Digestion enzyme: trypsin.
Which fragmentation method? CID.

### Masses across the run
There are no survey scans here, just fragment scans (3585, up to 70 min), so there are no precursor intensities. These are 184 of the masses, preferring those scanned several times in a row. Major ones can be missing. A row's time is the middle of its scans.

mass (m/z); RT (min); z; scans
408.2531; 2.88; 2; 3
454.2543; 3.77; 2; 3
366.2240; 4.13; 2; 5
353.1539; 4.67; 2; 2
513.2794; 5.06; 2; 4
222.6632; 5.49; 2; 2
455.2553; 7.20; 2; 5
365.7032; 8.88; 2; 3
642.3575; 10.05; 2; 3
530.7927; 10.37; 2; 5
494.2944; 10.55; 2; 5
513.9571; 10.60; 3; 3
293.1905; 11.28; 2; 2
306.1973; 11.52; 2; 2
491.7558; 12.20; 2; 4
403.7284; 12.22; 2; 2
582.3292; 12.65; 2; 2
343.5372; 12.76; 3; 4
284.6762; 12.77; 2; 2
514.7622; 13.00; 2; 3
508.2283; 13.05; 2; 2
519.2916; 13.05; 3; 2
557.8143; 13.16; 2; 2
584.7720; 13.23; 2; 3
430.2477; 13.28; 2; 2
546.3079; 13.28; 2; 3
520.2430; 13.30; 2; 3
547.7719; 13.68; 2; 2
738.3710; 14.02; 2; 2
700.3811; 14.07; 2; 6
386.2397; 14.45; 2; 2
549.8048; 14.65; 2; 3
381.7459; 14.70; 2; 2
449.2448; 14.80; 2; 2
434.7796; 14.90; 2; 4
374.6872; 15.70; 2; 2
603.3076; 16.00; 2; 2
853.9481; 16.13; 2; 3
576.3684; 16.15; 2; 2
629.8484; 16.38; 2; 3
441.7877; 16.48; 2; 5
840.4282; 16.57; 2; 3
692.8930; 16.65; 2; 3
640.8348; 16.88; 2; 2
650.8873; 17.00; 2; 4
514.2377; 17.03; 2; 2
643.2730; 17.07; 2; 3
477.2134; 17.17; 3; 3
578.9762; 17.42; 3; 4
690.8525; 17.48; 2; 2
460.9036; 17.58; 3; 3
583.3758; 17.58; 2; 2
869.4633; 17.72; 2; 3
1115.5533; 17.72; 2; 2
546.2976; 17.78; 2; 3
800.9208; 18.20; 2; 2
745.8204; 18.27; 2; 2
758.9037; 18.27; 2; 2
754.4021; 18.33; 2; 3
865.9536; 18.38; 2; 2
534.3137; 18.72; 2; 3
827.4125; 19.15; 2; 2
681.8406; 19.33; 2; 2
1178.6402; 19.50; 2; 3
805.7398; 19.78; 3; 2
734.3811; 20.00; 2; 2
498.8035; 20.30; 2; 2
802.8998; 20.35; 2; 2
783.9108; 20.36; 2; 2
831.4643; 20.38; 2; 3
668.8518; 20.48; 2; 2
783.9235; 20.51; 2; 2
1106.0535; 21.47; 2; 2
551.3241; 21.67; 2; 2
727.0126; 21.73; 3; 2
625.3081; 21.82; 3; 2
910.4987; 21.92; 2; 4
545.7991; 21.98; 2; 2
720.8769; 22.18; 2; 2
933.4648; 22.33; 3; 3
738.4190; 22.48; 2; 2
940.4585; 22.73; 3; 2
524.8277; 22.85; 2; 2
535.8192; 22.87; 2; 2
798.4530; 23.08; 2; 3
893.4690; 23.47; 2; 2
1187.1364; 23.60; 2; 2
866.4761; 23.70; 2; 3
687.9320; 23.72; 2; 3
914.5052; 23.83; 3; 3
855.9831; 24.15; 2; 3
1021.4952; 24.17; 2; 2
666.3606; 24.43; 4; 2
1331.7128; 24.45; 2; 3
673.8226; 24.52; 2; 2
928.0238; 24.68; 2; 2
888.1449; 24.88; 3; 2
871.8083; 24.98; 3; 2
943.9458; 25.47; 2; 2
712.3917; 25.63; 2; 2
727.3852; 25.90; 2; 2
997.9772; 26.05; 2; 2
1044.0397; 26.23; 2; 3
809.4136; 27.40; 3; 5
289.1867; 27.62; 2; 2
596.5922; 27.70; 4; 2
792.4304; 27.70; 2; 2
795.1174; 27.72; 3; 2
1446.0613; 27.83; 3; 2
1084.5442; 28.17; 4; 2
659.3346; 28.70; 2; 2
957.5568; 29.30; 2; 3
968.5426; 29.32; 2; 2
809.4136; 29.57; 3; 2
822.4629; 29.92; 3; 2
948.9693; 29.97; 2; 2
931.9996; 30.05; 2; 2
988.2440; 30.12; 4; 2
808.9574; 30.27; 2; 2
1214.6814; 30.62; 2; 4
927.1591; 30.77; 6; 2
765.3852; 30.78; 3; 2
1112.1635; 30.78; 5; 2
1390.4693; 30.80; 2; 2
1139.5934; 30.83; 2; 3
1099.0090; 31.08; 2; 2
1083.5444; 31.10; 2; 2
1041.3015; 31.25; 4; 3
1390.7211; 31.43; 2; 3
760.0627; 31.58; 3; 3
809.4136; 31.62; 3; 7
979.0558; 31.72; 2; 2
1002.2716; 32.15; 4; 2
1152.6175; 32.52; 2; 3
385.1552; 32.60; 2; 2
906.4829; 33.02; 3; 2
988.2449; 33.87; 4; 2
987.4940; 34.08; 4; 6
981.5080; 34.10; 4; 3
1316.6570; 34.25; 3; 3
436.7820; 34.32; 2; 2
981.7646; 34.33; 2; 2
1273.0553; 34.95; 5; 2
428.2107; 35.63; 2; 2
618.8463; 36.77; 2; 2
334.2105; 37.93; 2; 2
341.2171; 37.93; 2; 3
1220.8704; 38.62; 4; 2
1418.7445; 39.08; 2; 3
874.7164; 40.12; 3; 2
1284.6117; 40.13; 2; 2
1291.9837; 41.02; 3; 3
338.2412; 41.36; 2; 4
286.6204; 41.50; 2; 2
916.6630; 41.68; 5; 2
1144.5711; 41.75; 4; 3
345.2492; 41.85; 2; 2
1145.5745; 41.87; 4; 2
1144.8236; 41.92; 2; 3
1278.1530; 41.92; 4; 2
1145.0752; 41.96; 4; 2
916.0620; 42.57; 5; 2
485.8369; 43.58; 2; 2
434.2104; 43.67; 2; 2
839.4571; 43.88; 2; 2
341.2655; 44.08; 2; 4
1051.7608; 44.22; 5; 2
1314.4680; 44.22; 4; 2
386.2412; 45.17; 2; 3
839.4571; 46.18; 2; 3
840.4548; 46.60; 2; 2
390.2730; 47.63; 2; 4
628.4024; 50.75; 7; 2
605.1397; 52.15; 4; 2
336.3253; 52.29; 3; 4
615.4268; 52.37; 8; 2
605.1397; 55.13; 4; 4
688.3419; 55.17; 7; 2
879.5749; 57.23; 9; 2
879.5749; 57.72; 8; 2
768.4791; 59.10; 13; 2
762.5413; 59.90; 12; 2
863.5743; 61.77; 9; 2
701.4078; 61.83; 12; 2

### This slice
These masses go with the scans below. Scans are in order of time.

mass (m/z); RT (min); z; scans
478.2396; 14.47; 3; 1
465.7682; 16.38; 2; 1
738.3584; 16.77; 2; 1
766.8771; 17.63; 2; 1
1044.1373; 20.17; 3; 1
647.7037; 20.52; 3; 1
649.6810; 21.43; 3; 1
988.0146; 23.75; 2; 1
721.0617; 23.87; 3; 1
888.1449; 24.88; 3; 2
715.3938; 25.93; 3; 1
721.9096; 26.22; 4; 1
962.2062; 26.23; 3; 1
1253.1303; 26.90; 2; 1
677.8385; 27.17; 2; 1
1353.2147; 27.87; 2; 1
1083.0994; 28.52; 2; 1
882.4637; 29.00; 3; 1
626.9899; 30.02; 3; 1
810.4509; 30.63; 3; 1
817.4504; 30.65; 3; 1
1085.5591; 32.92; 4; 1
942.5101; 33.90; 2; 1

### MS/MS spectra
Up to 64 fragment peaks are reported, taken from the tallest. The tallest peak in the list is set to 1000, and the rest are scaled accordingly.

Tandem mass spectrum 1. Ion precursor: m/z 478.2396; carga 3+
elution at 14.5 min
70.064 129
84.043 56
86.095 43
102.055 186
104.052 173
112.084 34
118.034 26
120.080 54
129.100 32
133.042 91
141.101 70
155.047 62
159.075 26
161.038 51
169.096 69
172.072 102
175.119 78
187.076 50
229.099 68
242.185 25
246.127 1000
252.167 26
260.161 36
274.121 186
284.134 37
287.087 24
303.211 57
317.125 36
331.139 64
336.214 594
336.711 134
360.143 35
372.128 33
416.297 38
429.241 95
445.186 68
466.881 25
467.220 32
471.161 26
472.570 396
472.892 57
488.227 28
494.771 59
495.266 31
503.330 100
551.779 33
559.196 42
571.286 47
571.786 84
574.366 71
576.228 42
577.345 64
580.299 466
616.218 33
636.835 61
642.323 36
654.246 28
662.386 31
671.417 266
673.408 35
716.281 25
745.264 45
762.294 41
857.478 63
Fragment matches: 175.119 is y(1)+ +R, 303.211 is y(2)+ +K, 416.297 is y(3)+ +L, 503.330 is y(4)+ +S, 252.167 is y(4)++, 574.366 is y(5)+ +A, 671.417 is y(6)+ +P, 336.214 is y(6)++, 857.478 is y(8)+ +GE, 429.241 is y(8)++, 494.771 is y(9)++ +M, 551.779 is y(10)++ +N, 580.299 is y(11)++ +G, 636.835 is y(12)++ +I, 274.121 is b(2)+ +C[+57.0215]I, 331.139 is b(3)+ +G, 445.186 is b(4)+ +N, 576.228 is b(5)+ +M, 762.294 is b(7)+ +GE, 571.286 is y(11)-H2O++, 571.786 is y(11)-NH3++, 559.196 is b(5)-NH3+, 616.218 is b(6)-NH3+, 745.264 is b(7)-NH3+, 133.042 is a(1)+, 246.127 is a(2)+, 472.570 is p-NH3+++, 141.101 is internal PA-CO, 159.075 is internal AS, 169.096 is internal PA, 172.072 is internal GN, 242.185 is internal LK, 70.064 is immonium P, 84.043 is immonium E-H2O, 86.095 is immonium L/I, 102.055 is immonium E, 104.052 is immonium M
Hits:
- C[+57.0215]IGNMGEPASLKR, probability 0.99

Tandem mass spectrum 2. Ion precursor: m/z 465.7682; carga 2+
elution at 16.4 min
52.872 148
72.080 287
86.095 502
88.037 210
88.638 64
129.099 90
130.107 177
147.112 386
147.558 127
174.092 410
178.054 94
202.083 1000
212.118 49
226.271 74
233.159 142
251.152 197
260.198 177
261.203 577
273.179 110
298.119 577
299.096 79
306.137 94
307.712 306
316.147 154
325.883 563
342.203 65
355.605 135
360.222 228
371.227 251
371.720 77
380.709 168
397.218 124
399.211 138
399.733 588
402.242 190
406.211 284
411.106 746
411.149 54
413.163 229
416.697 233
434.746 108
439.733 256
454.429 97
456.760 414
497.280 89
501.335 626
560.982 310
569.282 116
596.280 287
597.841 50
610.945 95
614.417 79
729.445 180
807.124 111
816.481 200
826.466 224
Fragment matches: 147.112 is y(1)+ +K, 260.198 is y(2)+ +I, 501.335 is y(4)+ +IQ, 614.417 is y(5)+ +I, 307.712 is y(5)++, 729.445 is y(6)+ +D, 816.481 is y(7)+ +S, 202.083 is b(2)+ +NS, 371.227 is y(3)-NH3+, 399.733 is y(7)-H2O++, 299.096 is b(3)-H2O+, 413.163 is b(4)-NH3+, 456.760 is p-H2O++, 316.147 is internal SDI, 342.203 is internal DII, 86.095 is immonium L/I
Hits:
- NSDIIQIK, probability 0.90

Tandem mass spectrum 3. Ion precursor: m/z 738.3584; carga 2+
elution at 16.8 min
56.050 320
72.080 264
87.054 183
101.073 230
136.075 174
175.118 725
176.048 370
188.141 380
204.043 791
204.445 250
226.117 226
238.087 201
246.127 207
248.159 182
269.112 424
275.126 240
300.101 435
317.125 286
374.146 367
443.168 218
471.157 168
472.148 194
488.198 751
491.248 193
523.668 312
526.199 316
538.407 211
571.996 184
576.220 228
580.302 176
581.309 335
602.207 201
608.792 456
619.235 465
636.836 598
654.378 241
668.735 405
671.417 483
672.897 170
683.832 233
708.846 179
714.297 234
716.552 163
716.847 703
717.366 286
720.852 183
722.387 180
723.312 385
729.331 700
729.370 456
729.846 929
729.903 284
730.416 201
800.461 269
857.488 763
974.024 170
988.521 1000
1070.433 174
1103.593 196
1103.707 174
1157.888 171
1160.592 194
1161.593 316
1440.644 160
Relative to scan 1, the neutral mass is about 43.01 Da heavier. Shared peaks include that scan's y(1)+, y(6)+, y(8)+, y(11)++ and y(12)++. Moved by the same mass: scan 1's b(2)+ to 317.125, b(3)+ to 374.146, b(4)+ to 488.198, b(5)+ to 619.235.
Fragment matches: 175.118 is y(1)+ +R, 671.417 is y(6)+, 800.461 is y(7)+ +E, 857.488 is y(8)+ +G, 988.521 is y(9)+ +M, 580.302 is y(11)++ +GN, 636.836 is y(12)++ +I, 204.043 is b(1)+ +[+43.0058]-C[+57.0215], 317.125 is b(2)+ +I, 374.146 is b(3)+ +G, 488.198 is b(4)+ +N, 619.235 is b(5)+ +M, 471.157 is b(4)-NH3+, 602.207 is b(5)-NH3+, 176.048 is a(1)+, 729.846 is p-NH3++, 87.054 is immonium N
Hits:
- [+43.0058]-C[+57.0215]IGNMGEPASLKR, probability 0.90

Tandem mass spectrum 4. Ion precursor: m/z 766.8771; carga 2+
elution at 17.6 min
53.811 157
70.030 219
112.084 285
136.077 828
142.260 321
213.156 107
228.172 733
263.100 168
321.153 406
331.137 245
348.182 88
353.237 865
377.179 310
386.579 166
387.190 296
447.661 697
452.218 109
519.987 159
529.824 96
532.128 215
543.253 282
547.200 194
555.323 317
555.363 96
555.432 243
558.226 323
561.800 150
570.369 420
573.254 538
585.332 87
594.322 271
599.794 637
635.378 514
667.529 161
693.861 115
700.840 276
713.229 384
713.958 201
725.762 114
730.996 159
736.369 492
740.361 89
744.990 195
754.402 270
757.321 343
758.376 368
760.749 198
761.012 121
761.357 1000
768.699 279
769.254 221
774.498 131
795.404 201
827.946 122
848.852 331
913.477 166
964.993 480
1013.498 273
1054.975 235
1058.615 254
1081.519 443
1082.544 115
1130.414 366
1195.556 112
Fragment matches: 452.218 is y(3)+ +NYR, 213.156 is b(2)+ +VI, 1081.519 is b(9)+, 1195.556 is b(10)+ +N, 321.153 is y(2)-NH3+
Hits:
- VIRADTYFDNYR, probability 0.90

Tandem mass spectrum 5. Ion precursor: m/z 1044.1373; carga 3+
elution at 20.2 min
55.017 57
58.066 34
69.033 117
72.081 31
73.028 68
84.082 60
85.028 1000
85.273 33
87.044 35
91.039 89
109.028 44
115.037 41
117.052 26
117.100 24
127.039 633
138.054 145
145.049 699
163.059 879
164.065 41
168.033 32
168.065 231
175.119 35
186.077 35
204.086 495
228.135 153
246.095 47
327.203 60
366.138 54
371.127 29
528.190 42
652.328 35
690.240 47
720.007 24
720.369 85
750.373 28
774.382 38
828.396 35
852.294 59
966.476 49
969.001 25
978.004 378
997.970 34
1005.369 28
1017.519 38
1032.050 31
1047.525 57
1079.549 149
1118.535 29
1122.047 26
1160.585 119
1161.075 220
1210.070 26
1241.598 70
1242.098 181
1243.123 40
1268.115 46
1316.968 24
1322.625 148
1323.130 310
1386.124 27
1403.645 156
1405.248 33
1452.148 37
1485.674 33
Fragment matches: 750.373 is y(6)+, 228.135 is b(2)+ +VQ, 327.203 is b(3)+ +V, 138.054 is oxonium HexNAc fragment, 168.065 is oxonium HexNAc-2H2O, 186.077 is oxonium HexNAc-H2O, 204.086 is oxonium HexNAc, 366.138 is oxonium HexHexNAc, 528.190 is oxonium Hex2HexNAc, 978.004 is Y1++, 1079.549 is Y2++, 1160.585 is Y3++, 1241.598 is Y4++, 1322.625 is Y5++, 72.081 is immonium V, 84.082 is immonium K-NH3, 1242.098 is Y4++ isotope, 1323.130 is Y5++ isotope
Hits:
- VQVFVTN[+1378.4757]LTDSSKWK, probability 0.90

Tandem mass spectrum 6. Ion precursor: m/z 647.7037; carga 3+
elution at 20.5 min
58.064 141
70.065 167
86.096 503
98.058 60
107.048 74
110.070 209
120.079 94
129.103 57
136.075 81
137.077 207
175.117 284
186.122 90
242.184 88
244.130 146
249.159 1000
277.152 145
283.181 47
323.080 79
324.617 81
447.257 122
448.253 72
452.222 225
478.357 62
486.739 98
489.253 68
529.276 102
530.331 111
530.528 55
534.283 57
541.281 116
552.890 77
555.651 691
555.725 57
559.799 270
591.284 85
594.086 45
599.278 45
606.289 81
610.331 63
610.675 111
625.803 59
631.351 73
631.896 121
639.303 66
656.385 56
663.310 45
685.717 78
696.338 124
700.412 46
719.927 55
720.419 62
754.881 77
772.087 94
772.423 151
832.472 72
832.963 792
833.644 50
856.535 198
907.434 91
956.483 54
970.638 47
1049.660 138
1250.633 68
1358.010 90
Fragment matches: 175.117 is y(1)+ +R, 530.331 is y(4)+ +NLK, 856.535 is y(7)+ +NVL, 719.927 is y(12)++, 832.963 is y(14)++ +PE, 277.152 is b(2)+ +LY, 631.351 is b(5)+ +PEK, 486.739 is b(8)++ +DEP, 1049.660 is y(9)-NH3+, 534.283 is b(9)-H2O++, 591.284 is b(10)-H2O++, 754.881 is b(13)-NH3++, 249.159 is a(2)+, 242.184 is internal LK, 244.130 is internal KD, 70.065 is immonium P, 86.096 is immonium L/I, 136.075 is immonium Y
Hits:
- LYPEKDEPLNVLNLKR, probability 0.85

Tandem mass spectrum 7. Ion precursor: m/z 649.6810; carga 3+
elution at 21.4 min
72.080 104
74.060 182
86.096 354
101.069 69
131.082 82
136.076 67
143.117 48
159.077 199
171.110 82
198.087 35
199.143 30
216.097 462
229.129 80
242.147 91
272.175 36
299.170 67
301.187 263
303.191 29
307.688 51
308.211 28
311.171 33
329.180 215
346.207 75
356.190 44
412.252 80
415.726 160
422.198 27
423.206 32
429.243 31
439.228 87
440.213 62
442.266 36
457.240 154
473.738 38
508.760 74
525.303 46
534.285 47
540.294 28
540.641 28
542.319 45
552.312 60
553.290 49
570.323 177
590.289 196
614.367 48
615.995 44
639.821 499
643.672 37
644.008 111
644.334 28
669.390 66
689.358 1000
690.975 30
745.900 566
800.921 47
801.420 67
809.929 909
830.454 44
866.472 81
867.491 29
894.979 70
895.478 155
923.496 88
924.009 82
Fragment matches: 272.175 is y(2)+ +PR, 614.367 is y(5)+ +SVR, 307.688 is y(5)++, 830.454 is y(7)+ +TD, 415.726 is y(7)++, 508.760 is y(9)++ +AD, 590.289 is y(10)++ +Y, 639.821 is y(11)++ +V, 689.358 is y(12)++ +V, 745.900 is y(13)++ +L, 809.929 is y(14)++ +Q, 866.472 is y(15)++ +L, 894.979 is y(16)++ +G, 923.496 is y(17)++ +G, 615.995 is y(17)+++, 159.077 is b(2)+ +TG, 216.097 is b(3)+ +G, 329.180 is b(4)+ +L, 457.240 is b(5)+ +Q, 570.323 is b(6)+ +L, 669.390 is b(7)+ +V, 800.921 is y(14)-H2O++, 801.420 is y(14)-NH3++, 198.087 is b(3)-H2O+, 311.171 is b(4)-H2O+, 439.228 is b(5)-H2O+, 440.213 is b(5)-NH3+, 552.312 is b(6)-H2O+, 553.290 is b(6)-NH3+, 74.060 is a(1)+, 131.082 is a(2)+, 301.187 is a(4)+, 429.243 is a(5)+, 643.672 is p-H2O+++, 644.008 is p-NH3+++, 199.143 is internal VV, 242.147 is internal LQ, 299.170 is internal GLQ, 356.190 is internal GGLQ, 412.252 is internal GLQL, 72.080 is immonium V, 86.096 is immonium L/I, 136.076 is immonium Y
Hits:
- TGGLQLVVYADTDSVRPR, probability 0.99

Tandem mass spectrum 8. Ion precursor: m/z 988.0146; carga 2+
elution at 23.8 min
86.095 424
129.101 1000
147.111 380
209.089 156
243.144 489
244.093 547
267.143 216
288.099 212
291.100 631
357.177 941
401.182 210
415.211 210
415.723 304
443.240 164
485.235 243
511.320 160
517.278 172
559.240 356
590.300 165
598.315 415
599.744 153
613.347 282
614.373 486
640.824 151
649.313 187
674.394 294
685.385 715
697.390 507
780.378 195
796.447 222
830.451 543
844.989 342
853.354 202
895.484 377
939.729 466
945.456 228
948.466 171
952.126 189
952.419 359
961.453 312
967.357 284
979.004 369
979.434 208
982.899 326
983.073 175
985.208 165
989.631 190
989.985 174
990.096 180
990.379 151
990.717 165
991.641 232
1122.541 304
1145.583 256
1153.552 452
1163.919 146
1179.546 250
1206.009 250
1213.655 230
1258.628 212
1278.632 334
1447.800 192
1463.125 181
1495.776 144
Against scan 7, the neutral mass is about 27.99 Da heavier. Shared peaks include that scan's y(5)+, y(7)+ and y(10)++. Shifted by that mass: that scan's b(3)+ to 244.093, b(4)+ to 357.177, b(5)+ to 485.235, b(6)+ to 598.315, b(7)+ to 697.390.
Fragment matches: 614.373 is y(5)+, 830.451 is y(7)+ +TD, 945.456 is y(8)+ +D, 590.300 is y(10)++ +YA, 1278.632 is y(11)+ +V, 244.093 is b(3)+ +[+27.9949]-TGG, 357.177 is b(4)+ +L, 485.235 is b(5)+ +Q, 598.315 is b(6)+ +L, 697.390 is b(7)+ +V, 796.447 is b(8)+ +V, 1145.583 is b(11)+ +YAD, 979.004 is p-H2O++, 86.095 is immonium L/I
Hits:
- [+27.9949]-TGGLQLVVYADTDSVRPR, probability 0.90

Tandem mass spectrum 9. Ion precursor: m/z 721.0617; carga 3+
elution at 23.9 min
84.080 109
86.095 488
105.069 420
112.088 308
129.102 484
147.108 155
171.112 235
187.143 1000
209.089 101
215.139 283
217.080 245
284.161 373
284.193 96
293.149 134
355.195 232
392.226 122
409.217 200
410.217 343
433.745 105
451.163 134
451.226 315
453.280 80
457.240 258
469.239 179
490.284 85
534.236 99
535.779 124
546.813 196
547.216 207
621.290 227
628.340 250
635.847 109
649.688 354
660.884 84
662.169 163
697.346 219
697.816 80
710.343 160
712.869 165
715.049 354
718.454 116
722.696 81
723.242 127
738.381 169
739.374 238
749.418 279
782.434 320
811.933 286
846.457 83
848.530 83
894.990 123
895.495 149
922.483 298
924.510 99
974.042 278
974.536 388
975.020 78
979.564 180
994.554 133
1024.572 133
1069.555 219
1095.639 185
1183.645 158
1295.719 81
Fragment matches: 409.217 is y(3)+ +SFR, 738.381 is y(6)+ +SEI, 433.745 is y(7)++ +K, 979.564 is y(8)+ +L, 490.284 is y(8)++, 660.884 is y(11)++ +IDI, 782.434 is y(13)++ +KD, 846.457 is y(14)++ +Q, 894.990 is y(15)++ +P, 974.042 is y(17)++ +SA, 649.688 is y(17)+++, 215.139 is b(2)+ +TL, 1069.555 is b(10)+, 1295.719 is b(12)+ +IL, 284.161 is b(3)-H2O+, 355.195 is b(4)-H2O+, 811.933 is b(15)-NH3++, 187.143 is a(2)+, 469.239 is internal PQKD, 84.080 is immonium K-NH3, 86.095 is immonium L/I, 112.088 is immonium R-NH3, 895.495 is y(15)++ isotope, 974.536 is y(17)++ isotope
Hits:
- TLSAPQKDIDILKSEISFR, probability 0.90

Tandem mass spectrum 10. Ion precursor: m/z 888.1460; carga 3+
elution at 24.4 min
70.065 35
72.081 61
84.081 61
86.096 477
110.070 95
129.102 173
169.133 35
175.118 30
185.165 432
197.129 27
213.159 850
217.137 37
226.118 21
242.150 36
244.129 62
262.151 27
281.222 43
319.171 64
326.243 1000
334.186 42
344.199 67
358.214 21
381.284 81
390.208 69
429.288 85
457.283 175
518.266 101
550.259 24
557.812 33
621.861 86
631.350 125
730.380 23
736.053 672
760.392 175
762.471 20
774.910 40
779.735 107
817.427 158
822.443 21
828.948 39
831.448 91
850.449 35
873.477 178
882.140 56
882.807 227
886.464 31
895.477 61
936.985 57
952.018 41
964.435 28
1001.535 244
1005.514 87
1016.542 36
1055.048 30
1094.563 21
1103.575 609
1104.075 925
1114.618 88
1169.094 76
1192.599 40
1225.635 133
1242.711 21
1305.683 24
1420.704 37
Fragment matches: 175.118 is y(1)+ +R, 262.151 is y(2)+ +S, 319.171 is y(3)+ +G, 390.208 is y(4)+ +A, 518.266 is y(5)+ +Q, 631.350 is y(6)+ +I, 760.392 is y(7)+ +E, 873.477 is y(8)+ +L, 1001.535 is y(9)+ +Q, 1114.618 is y(10)+ +I, 557.812 is y(10)++, 1242.711 is y(11)+ +K, 621.861 is y(11)++, 828.948 is y(15)++, 886.464 is y(16)++ +D, 936.985 is y(17)++ +T, 1005.514 is y(18)++ +H, 1055.048 is y(19)++ +V, 1103.575 is y(20)++ +P, 1169.094 is y(21)++ +M, 779.735 is y(21)+++, 1225.635 is y(22)++ +L, 817.427 is y(22)+++, 850.449 is y(23)+++ +V, 213.159 is b(2)+ +IV, 326.243 is b(3)+ +L, 457.283 is b(4)+ +M, 1192.599 is b(11)+, 1305.683 is b(12)+ +I, 1420.704 is b(13)+ +D, 774.910 is b(14)++ +K, 831.448 is b(15)++ +I, 895.477 is b(16)++ +Q, 952.018 is b(17)++ +L, 1016.542 is b(18)++ +E, 1094.563 is y(20)-H2O++, 822.443 is b(15)-H2O++, 185.165 is a(2)+, 429.288 is a(4)+, 882.140 is p-H2O+++, 169.133 is internal PV-CO, 197.129 is internal PV, 242.150 is internal IQ, 244.129 is internal DK, 334.186 is internal PVH, 344.199 is internal VLM, 550.259 is internal PVHTD, 70.065 is immonium P, 72.081 is immonium V, 84.081 is immonium K-NH3, 86.096 is immonium L/I, 110.070 is immonium H, 1104.075 is y(20)++ isotope
Hits:
- IVLMPVHTDADIDKIQLEIQAGSR, probability 0.99

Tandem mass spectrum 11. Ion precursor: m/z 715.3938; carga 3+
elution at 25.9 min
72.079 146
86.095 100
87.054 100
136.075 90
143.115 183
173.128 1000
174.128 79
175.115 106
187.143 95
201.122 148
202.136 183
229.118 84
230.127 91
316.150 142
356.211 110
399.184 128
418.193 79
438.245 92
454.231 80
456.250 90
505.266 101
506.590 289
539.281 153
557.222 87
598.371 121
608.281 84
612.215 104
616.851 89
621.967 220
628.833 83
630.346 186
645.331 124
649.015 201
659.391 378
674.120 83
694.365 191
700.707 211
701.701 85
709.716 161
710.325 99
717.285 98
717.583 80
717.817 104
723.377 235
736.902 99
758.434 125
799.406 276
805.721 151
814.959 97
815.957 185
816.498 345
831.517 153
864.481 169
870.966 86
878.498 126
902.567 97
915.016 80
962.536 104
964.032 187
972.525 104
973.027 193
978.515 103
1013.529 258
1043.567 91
Fragment matches: none
Hits: unidentified

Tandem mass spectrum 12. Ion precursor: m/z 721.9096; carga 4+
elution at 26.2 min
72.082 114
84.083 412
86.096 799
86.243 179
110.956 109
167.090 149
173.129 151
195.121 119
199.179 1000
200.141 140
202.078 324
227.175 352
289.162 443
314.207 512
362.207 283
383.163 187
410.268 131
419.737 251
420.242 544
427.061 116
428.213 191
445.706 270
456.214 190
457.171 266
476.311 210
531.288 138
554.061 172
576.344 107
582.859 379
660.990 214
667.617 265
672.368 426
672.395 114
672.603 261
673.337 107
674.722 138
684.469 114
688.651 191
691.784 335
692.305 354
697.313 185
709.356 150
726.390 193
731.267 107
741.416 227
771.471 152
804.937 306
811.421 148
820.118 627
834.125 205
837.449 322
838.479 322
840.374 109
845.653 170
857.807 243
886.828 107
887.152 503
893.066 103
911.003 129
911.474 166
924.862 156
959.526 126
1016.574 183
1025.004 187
Fragment matches: 289.162 is y(2)+ +NR, 531.288 is y(4)+ +IE, 741.416 is y(6)+ +PL, 838.479 is y(7)+ +P, 419.737 is y(7)++, 820.118 is y(22)+++, 857.807 is y(23)+++ +I, 886.828 is y(24)+++ +S, 227.175 is b(2)+ +LL, 314.207 is b(3)+ +S, 362.207 is y(6)-H2O++, 199.179 is a(2)+, 72.082 is immonium V, 86.096 is immonium L/I
Hits:
- LLSISNTLHLVSPAKTEEIPPLIENR, probability 0.90

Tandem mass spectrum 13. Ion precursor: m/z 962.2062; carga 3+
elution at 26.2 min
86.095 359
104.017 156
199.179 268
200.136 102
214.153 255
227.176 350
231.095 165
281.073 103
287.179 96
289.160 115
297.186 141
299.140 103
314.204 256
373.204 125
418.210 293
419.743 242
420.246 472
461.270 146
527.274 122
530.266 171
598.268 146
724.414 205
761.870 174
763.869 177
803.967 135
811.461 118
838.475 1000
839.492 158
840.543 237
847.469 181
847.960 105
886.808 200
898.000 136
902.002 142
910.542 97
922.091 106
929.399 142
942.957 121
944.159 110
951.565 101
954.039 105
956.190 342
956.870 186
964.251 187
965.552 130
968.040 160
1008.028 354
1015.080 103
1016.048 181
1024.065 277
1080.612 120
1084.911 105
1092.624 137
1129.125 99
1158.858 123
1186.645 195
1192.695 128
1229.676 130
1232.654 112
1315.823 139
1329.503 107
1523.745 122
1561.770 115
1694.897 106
The same neutral mass as scan 12, at another charge and at about the same time. Recurring here: that scan's b(2)+, b(3)+, y(2)+, y(7)+ and y(7)++.
Fragment matches: 289.160 is y(2)+ +NR, 418.210 is y(3)+ +E, 838.475 is y(7)+, 419.743 is y(7)++, 951.565 is y(8)+ +I, 1080.612 is y(9)+ +E, 847.469 is y(15)++, 1129.125 is y(20)++, 1229.676 is y(22)++ +SN, 227.176 is b(2)+ +LL, 314.204 is b(3)+ +S, 1092.624 is b(10)+, 1024.065 is b(19)++, 1015.080 is b(19)-H2O++, 199.179 is a(2)+, 956.190 is p-H2O+++, 86.095 is immonium L/I
Hits:
- LLSISNTLHLVSPAKTEEIPPLIENR, probability 0.90

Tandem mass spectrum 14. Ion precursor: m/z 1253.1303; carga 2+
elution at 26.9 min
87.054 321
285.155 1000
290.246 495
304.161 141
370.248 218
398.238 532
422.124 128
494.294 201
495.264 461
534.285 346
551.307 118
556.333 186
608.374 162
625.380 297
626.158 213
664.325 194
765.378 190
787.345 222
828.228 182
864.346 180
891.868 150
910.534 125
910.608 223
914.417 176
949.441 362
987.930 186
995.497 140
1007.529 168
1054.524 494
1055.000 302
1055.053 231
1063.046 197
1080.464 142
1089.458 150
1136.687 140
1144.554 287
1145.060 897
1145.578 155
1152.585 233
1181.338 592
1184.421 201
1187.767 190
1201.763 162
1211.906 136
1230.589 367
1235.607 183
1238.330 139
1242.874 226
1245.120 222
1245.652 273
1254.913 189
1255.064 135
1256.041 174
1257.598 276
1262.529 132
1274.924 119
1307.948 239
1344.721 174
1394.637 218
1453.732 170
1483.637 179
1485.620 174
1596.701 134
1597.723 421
Fragment matches: 1080.464 is y(9)+, 1483.637 is y(13)+, 1596.701 is y(14)+ +L, 949.441 is y(17)++ +STL, 1054.524 is y(19)++ +PL, 285.155 is b(3)+ +GLN, 398.238 is b(4)+ +I, 608.374 is b(6)+ +PL, 1144.554 is b(21)++, 87.054 is immonium N
Hits:
- GLNIPLSTLLSSTQSC[+57.0215]HYSIDAK, probability 0.90

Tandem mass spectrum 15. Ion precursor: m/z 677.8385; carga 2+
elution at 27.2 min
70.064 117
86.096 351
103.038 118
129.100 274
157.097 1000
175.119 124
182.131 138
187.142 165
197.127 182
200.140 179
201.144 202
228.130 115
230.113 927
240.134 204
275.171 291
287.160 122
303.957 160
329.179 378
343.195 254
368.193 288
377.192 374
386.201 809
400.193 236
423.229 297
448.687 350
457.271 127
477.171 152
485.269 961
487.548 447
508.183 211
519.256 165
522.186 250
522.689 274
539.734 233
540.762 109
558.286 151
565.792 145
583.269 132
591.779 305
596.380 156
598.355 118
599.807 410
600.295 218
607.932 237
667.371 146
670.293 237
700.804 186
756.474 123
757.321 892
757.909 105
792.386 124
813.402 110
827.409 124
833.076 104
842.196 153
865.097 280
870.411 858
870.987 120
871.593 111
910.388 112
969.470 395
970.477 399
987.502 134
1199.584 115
Fragment matches: 175.119 is y(1)+ +R, 423.229 is y(3)+ +FT, 583.269 is y(4)+ +C[+57.0215], 670.293 is y(5)+ +S, 757.321 is y(6)+ +S, 870.411 is y(7)+ +I, 969.470 is y(8)+ +V, 599.807 is y(10)++ +TQ, 157.097 is b(1)+ +[+43.0058]-I, 386.201 is b(3)+ +TQ, 485.269 is b(4)+ +V, 598.355 is b(5)+ +I, 540.762 is y(9)-NH3++, 240.134 is b(2)-H2O+, 368.193 is b(3)-H2O+, 667.371 is b(6)-H2O+, 129.100 is a(1)+, 230.113 is internal TQ, 329.179 is internal TQV, 86.096 is immonium L/I, 970.477 is y(8)+ isotope
Hits:
- [+43.0058]-ITQVISSC[+57.0215]FTR, probability 0.90

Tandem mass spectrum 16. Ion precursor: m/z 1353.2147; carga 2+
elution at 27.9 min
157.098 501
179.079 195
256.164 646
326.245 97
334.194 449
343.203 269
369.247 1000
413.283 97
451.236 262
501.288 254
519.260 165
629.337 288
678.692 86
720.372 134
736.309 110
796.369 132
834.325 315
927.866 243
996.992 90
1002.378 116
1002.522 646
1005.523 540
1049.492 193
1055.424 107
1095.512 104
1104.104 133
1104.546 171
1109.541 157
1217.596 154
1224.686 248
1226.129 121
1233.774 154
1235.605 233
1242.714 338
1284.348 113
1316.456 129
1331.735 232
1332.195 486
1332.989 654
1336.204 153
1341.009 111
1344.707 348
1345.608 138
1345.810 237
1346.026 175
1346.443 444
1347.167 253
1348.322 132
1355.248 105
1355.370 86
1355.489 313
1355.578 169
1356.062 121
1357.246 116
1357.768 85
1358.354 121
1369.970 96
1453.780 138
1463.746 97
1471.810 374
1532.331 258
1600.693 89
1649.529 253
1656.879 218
Fragment matches: 1242.714 is y(11)+, 1357.768 is y(12)+ +D, 1656.879 is y(15)+ +ADI, 1005.523 is y(18)++ +HTD, 157.098 is b(1)+ +[+43.0058]-I, 256.164 is b(2)+ +V, 369.247 is b(3)+ +L, 1235.605 is b(11)+, 1463.746 is b(13)+ +ID, 1224.686 is y(11)-H2O+, 1453.780 is y(13)-NH3+, 996.992 is y(18)-NH3++, 1217.596 is b(11)-H2O+, 1344.707 is p-NH3++
Hits:
- [+43.0058]-IVLMPVHTDADIDKIQLEIQAGSR, probability 0.40

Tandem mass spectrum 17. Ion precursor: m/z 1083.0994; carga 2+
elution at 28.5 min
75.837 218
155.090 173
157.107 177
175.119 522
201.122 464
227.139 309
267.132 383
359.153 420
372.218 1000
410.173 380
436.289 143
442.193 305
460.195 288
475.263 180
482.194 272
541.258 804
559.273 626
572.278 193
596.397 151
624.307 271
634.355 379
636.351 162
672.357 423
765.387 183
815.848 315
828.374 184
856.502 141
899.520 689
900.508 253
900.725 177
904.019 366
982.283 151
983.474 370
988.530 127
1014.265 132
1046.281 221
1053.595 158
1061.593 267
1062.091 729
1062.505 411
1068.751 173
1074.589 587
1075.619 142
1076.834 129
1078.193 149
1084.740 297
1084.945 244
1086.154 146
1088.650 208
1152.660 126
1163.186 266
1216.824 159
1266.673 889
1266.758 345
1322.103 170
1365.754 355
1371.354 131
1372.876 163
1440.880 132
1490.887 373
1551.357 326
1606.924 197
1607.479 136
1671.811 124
Fragment matches: 175.119 is y(1)+ +R, 636.351 is y(5)+, 1266.673 is y(11)+, 1365.754 is y(12)+ +V, 1606.924 is y(14)+ +IK, 904.019 is y(16)++ +TV, 359.153 is b(3)+ +[+43.0058]-SID, 559.273 is b(5)+ +TV, 672.357 is b(6)+ +I, 899.520 is b(8)+ +KV, 1053.595 is b(10)+ +PG, 1152.660 is b(11)+ +V, 157.107 is y(1)-H2O+, 442.193 is b(4)-H2O+, 541.258 is b(5)-H2O+, 1074.589 is p-NH3++
Hits:
- [+43.0058]-SIDTVIKVPGVTLYYQGLR, probability 0.70

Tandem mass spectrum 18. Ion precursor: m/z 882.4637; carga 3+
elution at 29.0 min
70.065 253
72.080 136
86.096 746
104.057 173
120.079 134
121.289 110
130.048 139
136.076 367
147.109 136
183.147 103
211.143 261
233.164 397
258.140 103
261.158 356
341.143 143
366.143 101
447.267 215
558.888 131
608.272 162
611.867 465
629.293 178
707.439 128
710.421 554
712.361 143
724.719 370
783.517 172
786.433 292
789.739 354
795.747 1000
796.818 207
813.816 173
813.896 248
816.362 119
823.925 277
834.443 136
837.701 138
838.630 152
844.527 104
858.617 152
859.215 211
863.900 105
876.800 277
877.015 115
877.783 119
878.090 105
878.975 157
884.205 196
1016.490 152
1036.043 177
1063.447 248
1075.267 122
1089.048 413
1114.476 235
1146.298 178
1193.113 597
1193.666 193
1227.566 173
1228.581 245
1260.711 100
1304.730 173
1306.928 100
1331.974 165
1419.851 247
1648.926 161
Fragment matches: none
Hits: no confident match

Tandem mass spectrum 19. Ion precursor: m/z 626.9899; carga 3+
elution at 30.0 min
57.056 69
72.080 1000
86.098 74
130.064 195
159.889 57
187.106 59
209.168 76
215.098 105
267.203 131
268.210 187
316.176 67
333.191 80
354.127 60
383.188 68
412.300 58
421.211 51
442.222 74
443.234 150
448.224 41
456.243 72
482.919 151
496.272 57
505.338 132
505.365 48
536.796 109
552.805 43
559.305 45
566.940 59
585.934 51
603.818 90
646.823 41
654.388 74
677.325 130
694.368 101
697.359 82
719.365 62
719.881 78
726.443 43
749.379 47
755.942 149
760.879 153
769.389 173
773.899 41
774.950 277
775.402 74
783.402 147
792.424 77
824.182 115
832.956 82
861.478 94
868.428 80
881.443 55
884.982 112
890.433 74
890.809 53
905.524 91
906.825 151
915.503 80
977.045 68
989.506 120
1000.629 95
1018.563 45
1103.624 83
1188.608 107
Fragment matches: none
Hits: no peptide assigned

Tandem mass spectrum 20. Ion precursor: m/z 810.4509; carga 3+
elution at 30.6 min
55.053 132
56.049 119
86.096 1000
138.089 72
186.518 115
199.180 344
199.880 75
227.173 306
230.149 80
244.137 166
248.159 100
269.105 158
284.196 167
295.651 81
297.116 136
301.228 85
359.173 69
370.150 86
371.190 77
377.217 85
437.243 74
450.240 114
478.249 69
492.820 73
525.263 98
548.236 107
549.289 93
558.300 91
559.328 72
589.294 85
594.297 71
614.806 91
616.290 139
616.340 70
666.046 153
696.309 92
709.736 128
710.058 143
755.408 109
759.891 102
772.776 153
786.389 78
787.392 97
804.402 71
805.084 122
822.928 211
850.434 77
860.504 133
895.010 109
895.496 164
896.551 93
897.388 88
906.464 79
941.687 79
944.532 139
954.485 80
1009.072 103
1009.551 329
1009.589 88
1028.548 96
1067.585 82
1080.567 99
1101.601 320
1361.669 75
Fragment matches: 377.217 is y(3)+ +VMK, 860.504 is y(7)+, 559.328 is y(9)++ +KE, 616.340 is y(10)++ +N, 895.496 is y(15)++, 1009.551 is y(17)++ +EV, 227.173 is b(2)+ +IL, 284.196 is b(3)+ +G, 1067.585 is b(10)-H2O+, 199.180 is a(2)+, 359.173 is internal QVM, 371.190 is internal LQ[+0.9840]Q, 86.096 is immonium L/I
Hits:
- ILGQEVAFININKELLQ[+0.9840]QVMK, probability 0.30
- ILGQEVAFININKELLQQ[+0.9840]VMK, probability 0.30
- ILGQEVAFININ[+0.9840]KELLQQVMK, probability 0.10

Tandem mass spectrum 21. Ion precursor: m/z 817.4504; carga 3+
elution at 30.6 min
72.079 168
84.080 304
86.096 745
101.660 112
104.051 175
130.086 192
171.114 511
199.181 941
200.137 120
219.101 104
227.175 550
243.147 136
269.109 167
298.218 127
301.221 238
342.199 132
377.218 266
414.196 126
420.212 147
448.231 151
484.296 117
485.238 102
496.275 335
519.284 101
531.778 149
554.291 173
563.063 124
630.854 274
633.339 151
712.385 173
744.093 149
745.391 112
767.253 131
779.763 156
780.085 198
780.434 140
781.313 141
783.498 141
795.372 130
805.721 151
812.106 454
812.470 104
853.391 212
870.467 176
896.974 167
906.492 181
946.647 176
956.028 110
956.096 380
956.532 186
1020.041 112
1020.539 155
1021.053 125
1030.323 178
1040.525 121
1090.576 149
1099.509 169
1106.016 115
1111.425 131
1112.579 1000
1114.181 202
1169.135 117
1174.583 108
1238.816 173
Fragment matches: 377.218 is y(3)+ +VMK, 633.339 is y(5)+ +QQ, 870.467 is y(14)++, 1020.041 is y(17)++ +EVA, 1112.579 is y(19)++ +GQ, 1169.135 is y(20)++ +L, 227.175 is b(2)+ +IL, 130.086 is y(1)-NH3+, 896.974 is y(15)-H2O++, 712.385 is b(13)-NH3++, 199.181 is a(2)+, 414.196 is internal GQEV, 72.079 is immonium V, 84.080 is immonium K-NH3, 86.096 is immonium L/I, 104.051 is immonium M, 1020.539 is y(17)++ isotope
Hits:
- ILGQEVAFININKELLQQVMK plus a sodium ion in place of a proton (+21.982 Da), site not determined, probability 0.40

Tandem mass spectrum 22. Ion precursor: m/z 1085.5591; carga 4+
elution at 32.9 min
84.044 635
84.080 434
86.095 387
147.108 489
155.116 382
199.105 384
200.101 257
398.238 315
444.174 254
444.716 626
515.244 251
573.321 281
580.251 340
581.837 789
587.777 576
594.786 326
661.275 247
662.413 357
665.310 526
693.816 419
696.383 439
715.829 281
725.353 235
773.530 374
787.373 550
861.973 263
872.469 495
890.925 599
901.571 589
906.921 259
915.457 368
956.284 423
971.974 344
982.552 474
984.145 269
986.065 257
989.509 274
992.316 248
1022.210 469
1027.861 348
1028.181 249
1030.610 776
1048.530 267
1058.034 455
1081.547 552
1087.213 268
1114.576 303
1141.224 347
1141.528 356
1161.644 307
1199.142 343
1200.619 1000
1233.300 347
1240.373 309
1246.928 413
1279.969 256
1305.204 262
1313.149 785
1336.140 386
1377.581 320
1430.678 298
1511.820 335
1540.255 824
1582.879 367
Fragment matches: 901.571 is y(8)+, 1030.610 is y(9)+ +E, 1161.644 is y(10)+ +M, 1199.142 is y(22)++, 1305.204 is y(24)++ +VL, 1511.820 is y(28)++, 787.373 is b(6)+, 444.716 is b(7)++ +T, 594.786 is b(9)++ +NW, 1430.678 is b(11)+ +EI, 715.829 is b(11)++, 915.457 is b(15)++, 971.974 is b(16)++ +L, 984.145 is b(26)+++, 1540.255 is b(27)++ +E, 906.921 is b(15)-NH3++, 1048.530 is b(18)-NH3++, 84.044 is immonium E-H2O, 84.080 is immonium K-NH3, 86.095 is immonium L/I
Hits:
- MERQELTNWEIAQTVLVALHSSSPTQEVMEEATLIVKK, probability 0.90

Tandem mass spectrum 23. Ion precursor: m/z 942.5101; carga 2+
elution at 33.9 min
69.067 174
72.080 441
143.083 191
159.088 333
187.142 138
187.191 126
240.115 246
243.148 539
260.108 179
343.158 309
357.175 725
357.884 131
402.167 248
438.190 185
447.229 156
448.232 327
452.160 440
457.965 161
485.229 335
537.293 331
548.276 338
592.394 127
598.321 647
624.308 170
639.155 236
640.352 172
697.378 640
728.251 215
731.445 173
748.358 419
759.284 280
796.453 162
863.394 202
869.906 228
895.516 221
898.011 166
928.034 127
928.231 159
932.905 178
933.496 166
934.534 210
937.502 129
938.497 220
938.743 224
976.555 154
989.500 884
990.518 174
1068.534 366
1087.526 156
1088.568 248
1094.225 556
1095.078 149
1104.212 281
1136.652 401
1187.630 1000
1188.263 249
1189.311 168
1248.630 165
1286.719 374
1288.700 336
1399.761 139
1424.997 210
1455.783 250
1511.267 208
Fragment matches: 447.229 is y(3)+ +NWK, 548.276 is y(4)+ +T, 748.358 is y(6)+ +AE, 989.500 is y(8)+ +QL, 1088.568 is y(9)+ +V, 1187.630 is y(10)+ +V, 1286.719 is y(11)+ +V, 1399.761 is y(12)+ +L, 143.083 is b(1)+ +[+43.0058]-V, 357.175 is b(3)+ +DV, 485.229 is b(4)+ +Q, 598.321 is b(5)+ +L, 697.378 is b(6)+ +V, 796.453 is b(7)+ +V, 895.516 is b(8)+ +V, 1136.652 is b(10)+ +QL, 933.496 is p-H2O++, 343.158 is internal DVQ, 72.080 is immonium V, 159.088 is immonium W
Hits:
- [+43.0058]-VDVQLVVVQLAETNWK, probability 0.90

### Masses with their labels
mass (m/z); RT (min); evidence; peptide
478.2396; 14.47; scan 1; C[+57.0215]IGNMGEPASLKR
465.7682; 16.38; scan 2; NSDIIQIK
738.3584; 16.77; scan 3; [+43.0058]-C[+57.0215]IGNMGEPASLKR
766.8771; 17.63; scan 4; VIRADTYFDNYR
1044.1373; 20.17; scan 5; VQVFVTN[+1378.4757]LTDSSKWK
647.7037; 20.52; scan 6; LYPEKDEPLNVLNLKR
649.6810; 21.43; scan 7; TGGLQLVVYADTDSVRPR
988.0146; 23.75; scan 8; [+27.9949]-TGGLQLVVYADTDSVRPR
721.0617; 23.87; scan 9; TLSAPQKDIDILKSEISFR
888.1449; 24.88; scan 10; IVLMPVHTDADIDKIQLEIQAGSR
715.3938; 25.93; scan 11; unlabelled
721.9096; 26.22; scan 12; LLSISNTLHLVSPAKTEEIPPLIENR
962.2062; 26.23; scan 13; LLSISNTLHLVSPAKTEEIPPLIENR
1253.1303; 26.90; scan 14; GLNIPLSTLLSSTQSC[+57.0215]HYSIDAK
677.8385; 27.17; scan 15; [+43.0058]-ITQVISSC[+57.0215]FTR
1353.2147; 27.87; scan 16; [+43.0058]-IVLMPVHTDADIDKIQLEIQAGSR (only a guess)
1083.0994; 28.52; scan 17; [+43.0058]-SIDTVIKVPGVTLYYQGLR (uncertain)
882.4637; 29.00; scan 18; unlabelled
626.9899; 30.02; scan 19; unlabelled
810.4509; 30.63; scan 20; ILGQEVAFININKELLQ[+0.9840]QVMK (only a guess)
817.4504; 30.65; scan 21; ILGQEVAFININKELLQQVMK with a sodium ion in place of a proton (+21.982 Da) (unlocalised) (only a guess)
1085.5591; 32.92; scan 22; MERQELTNWEIAQTVLVALHSSSPTQEVMEEATLIVKK
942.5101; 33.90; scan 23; [+43.0058]-VDVQLVVVQLAETNWK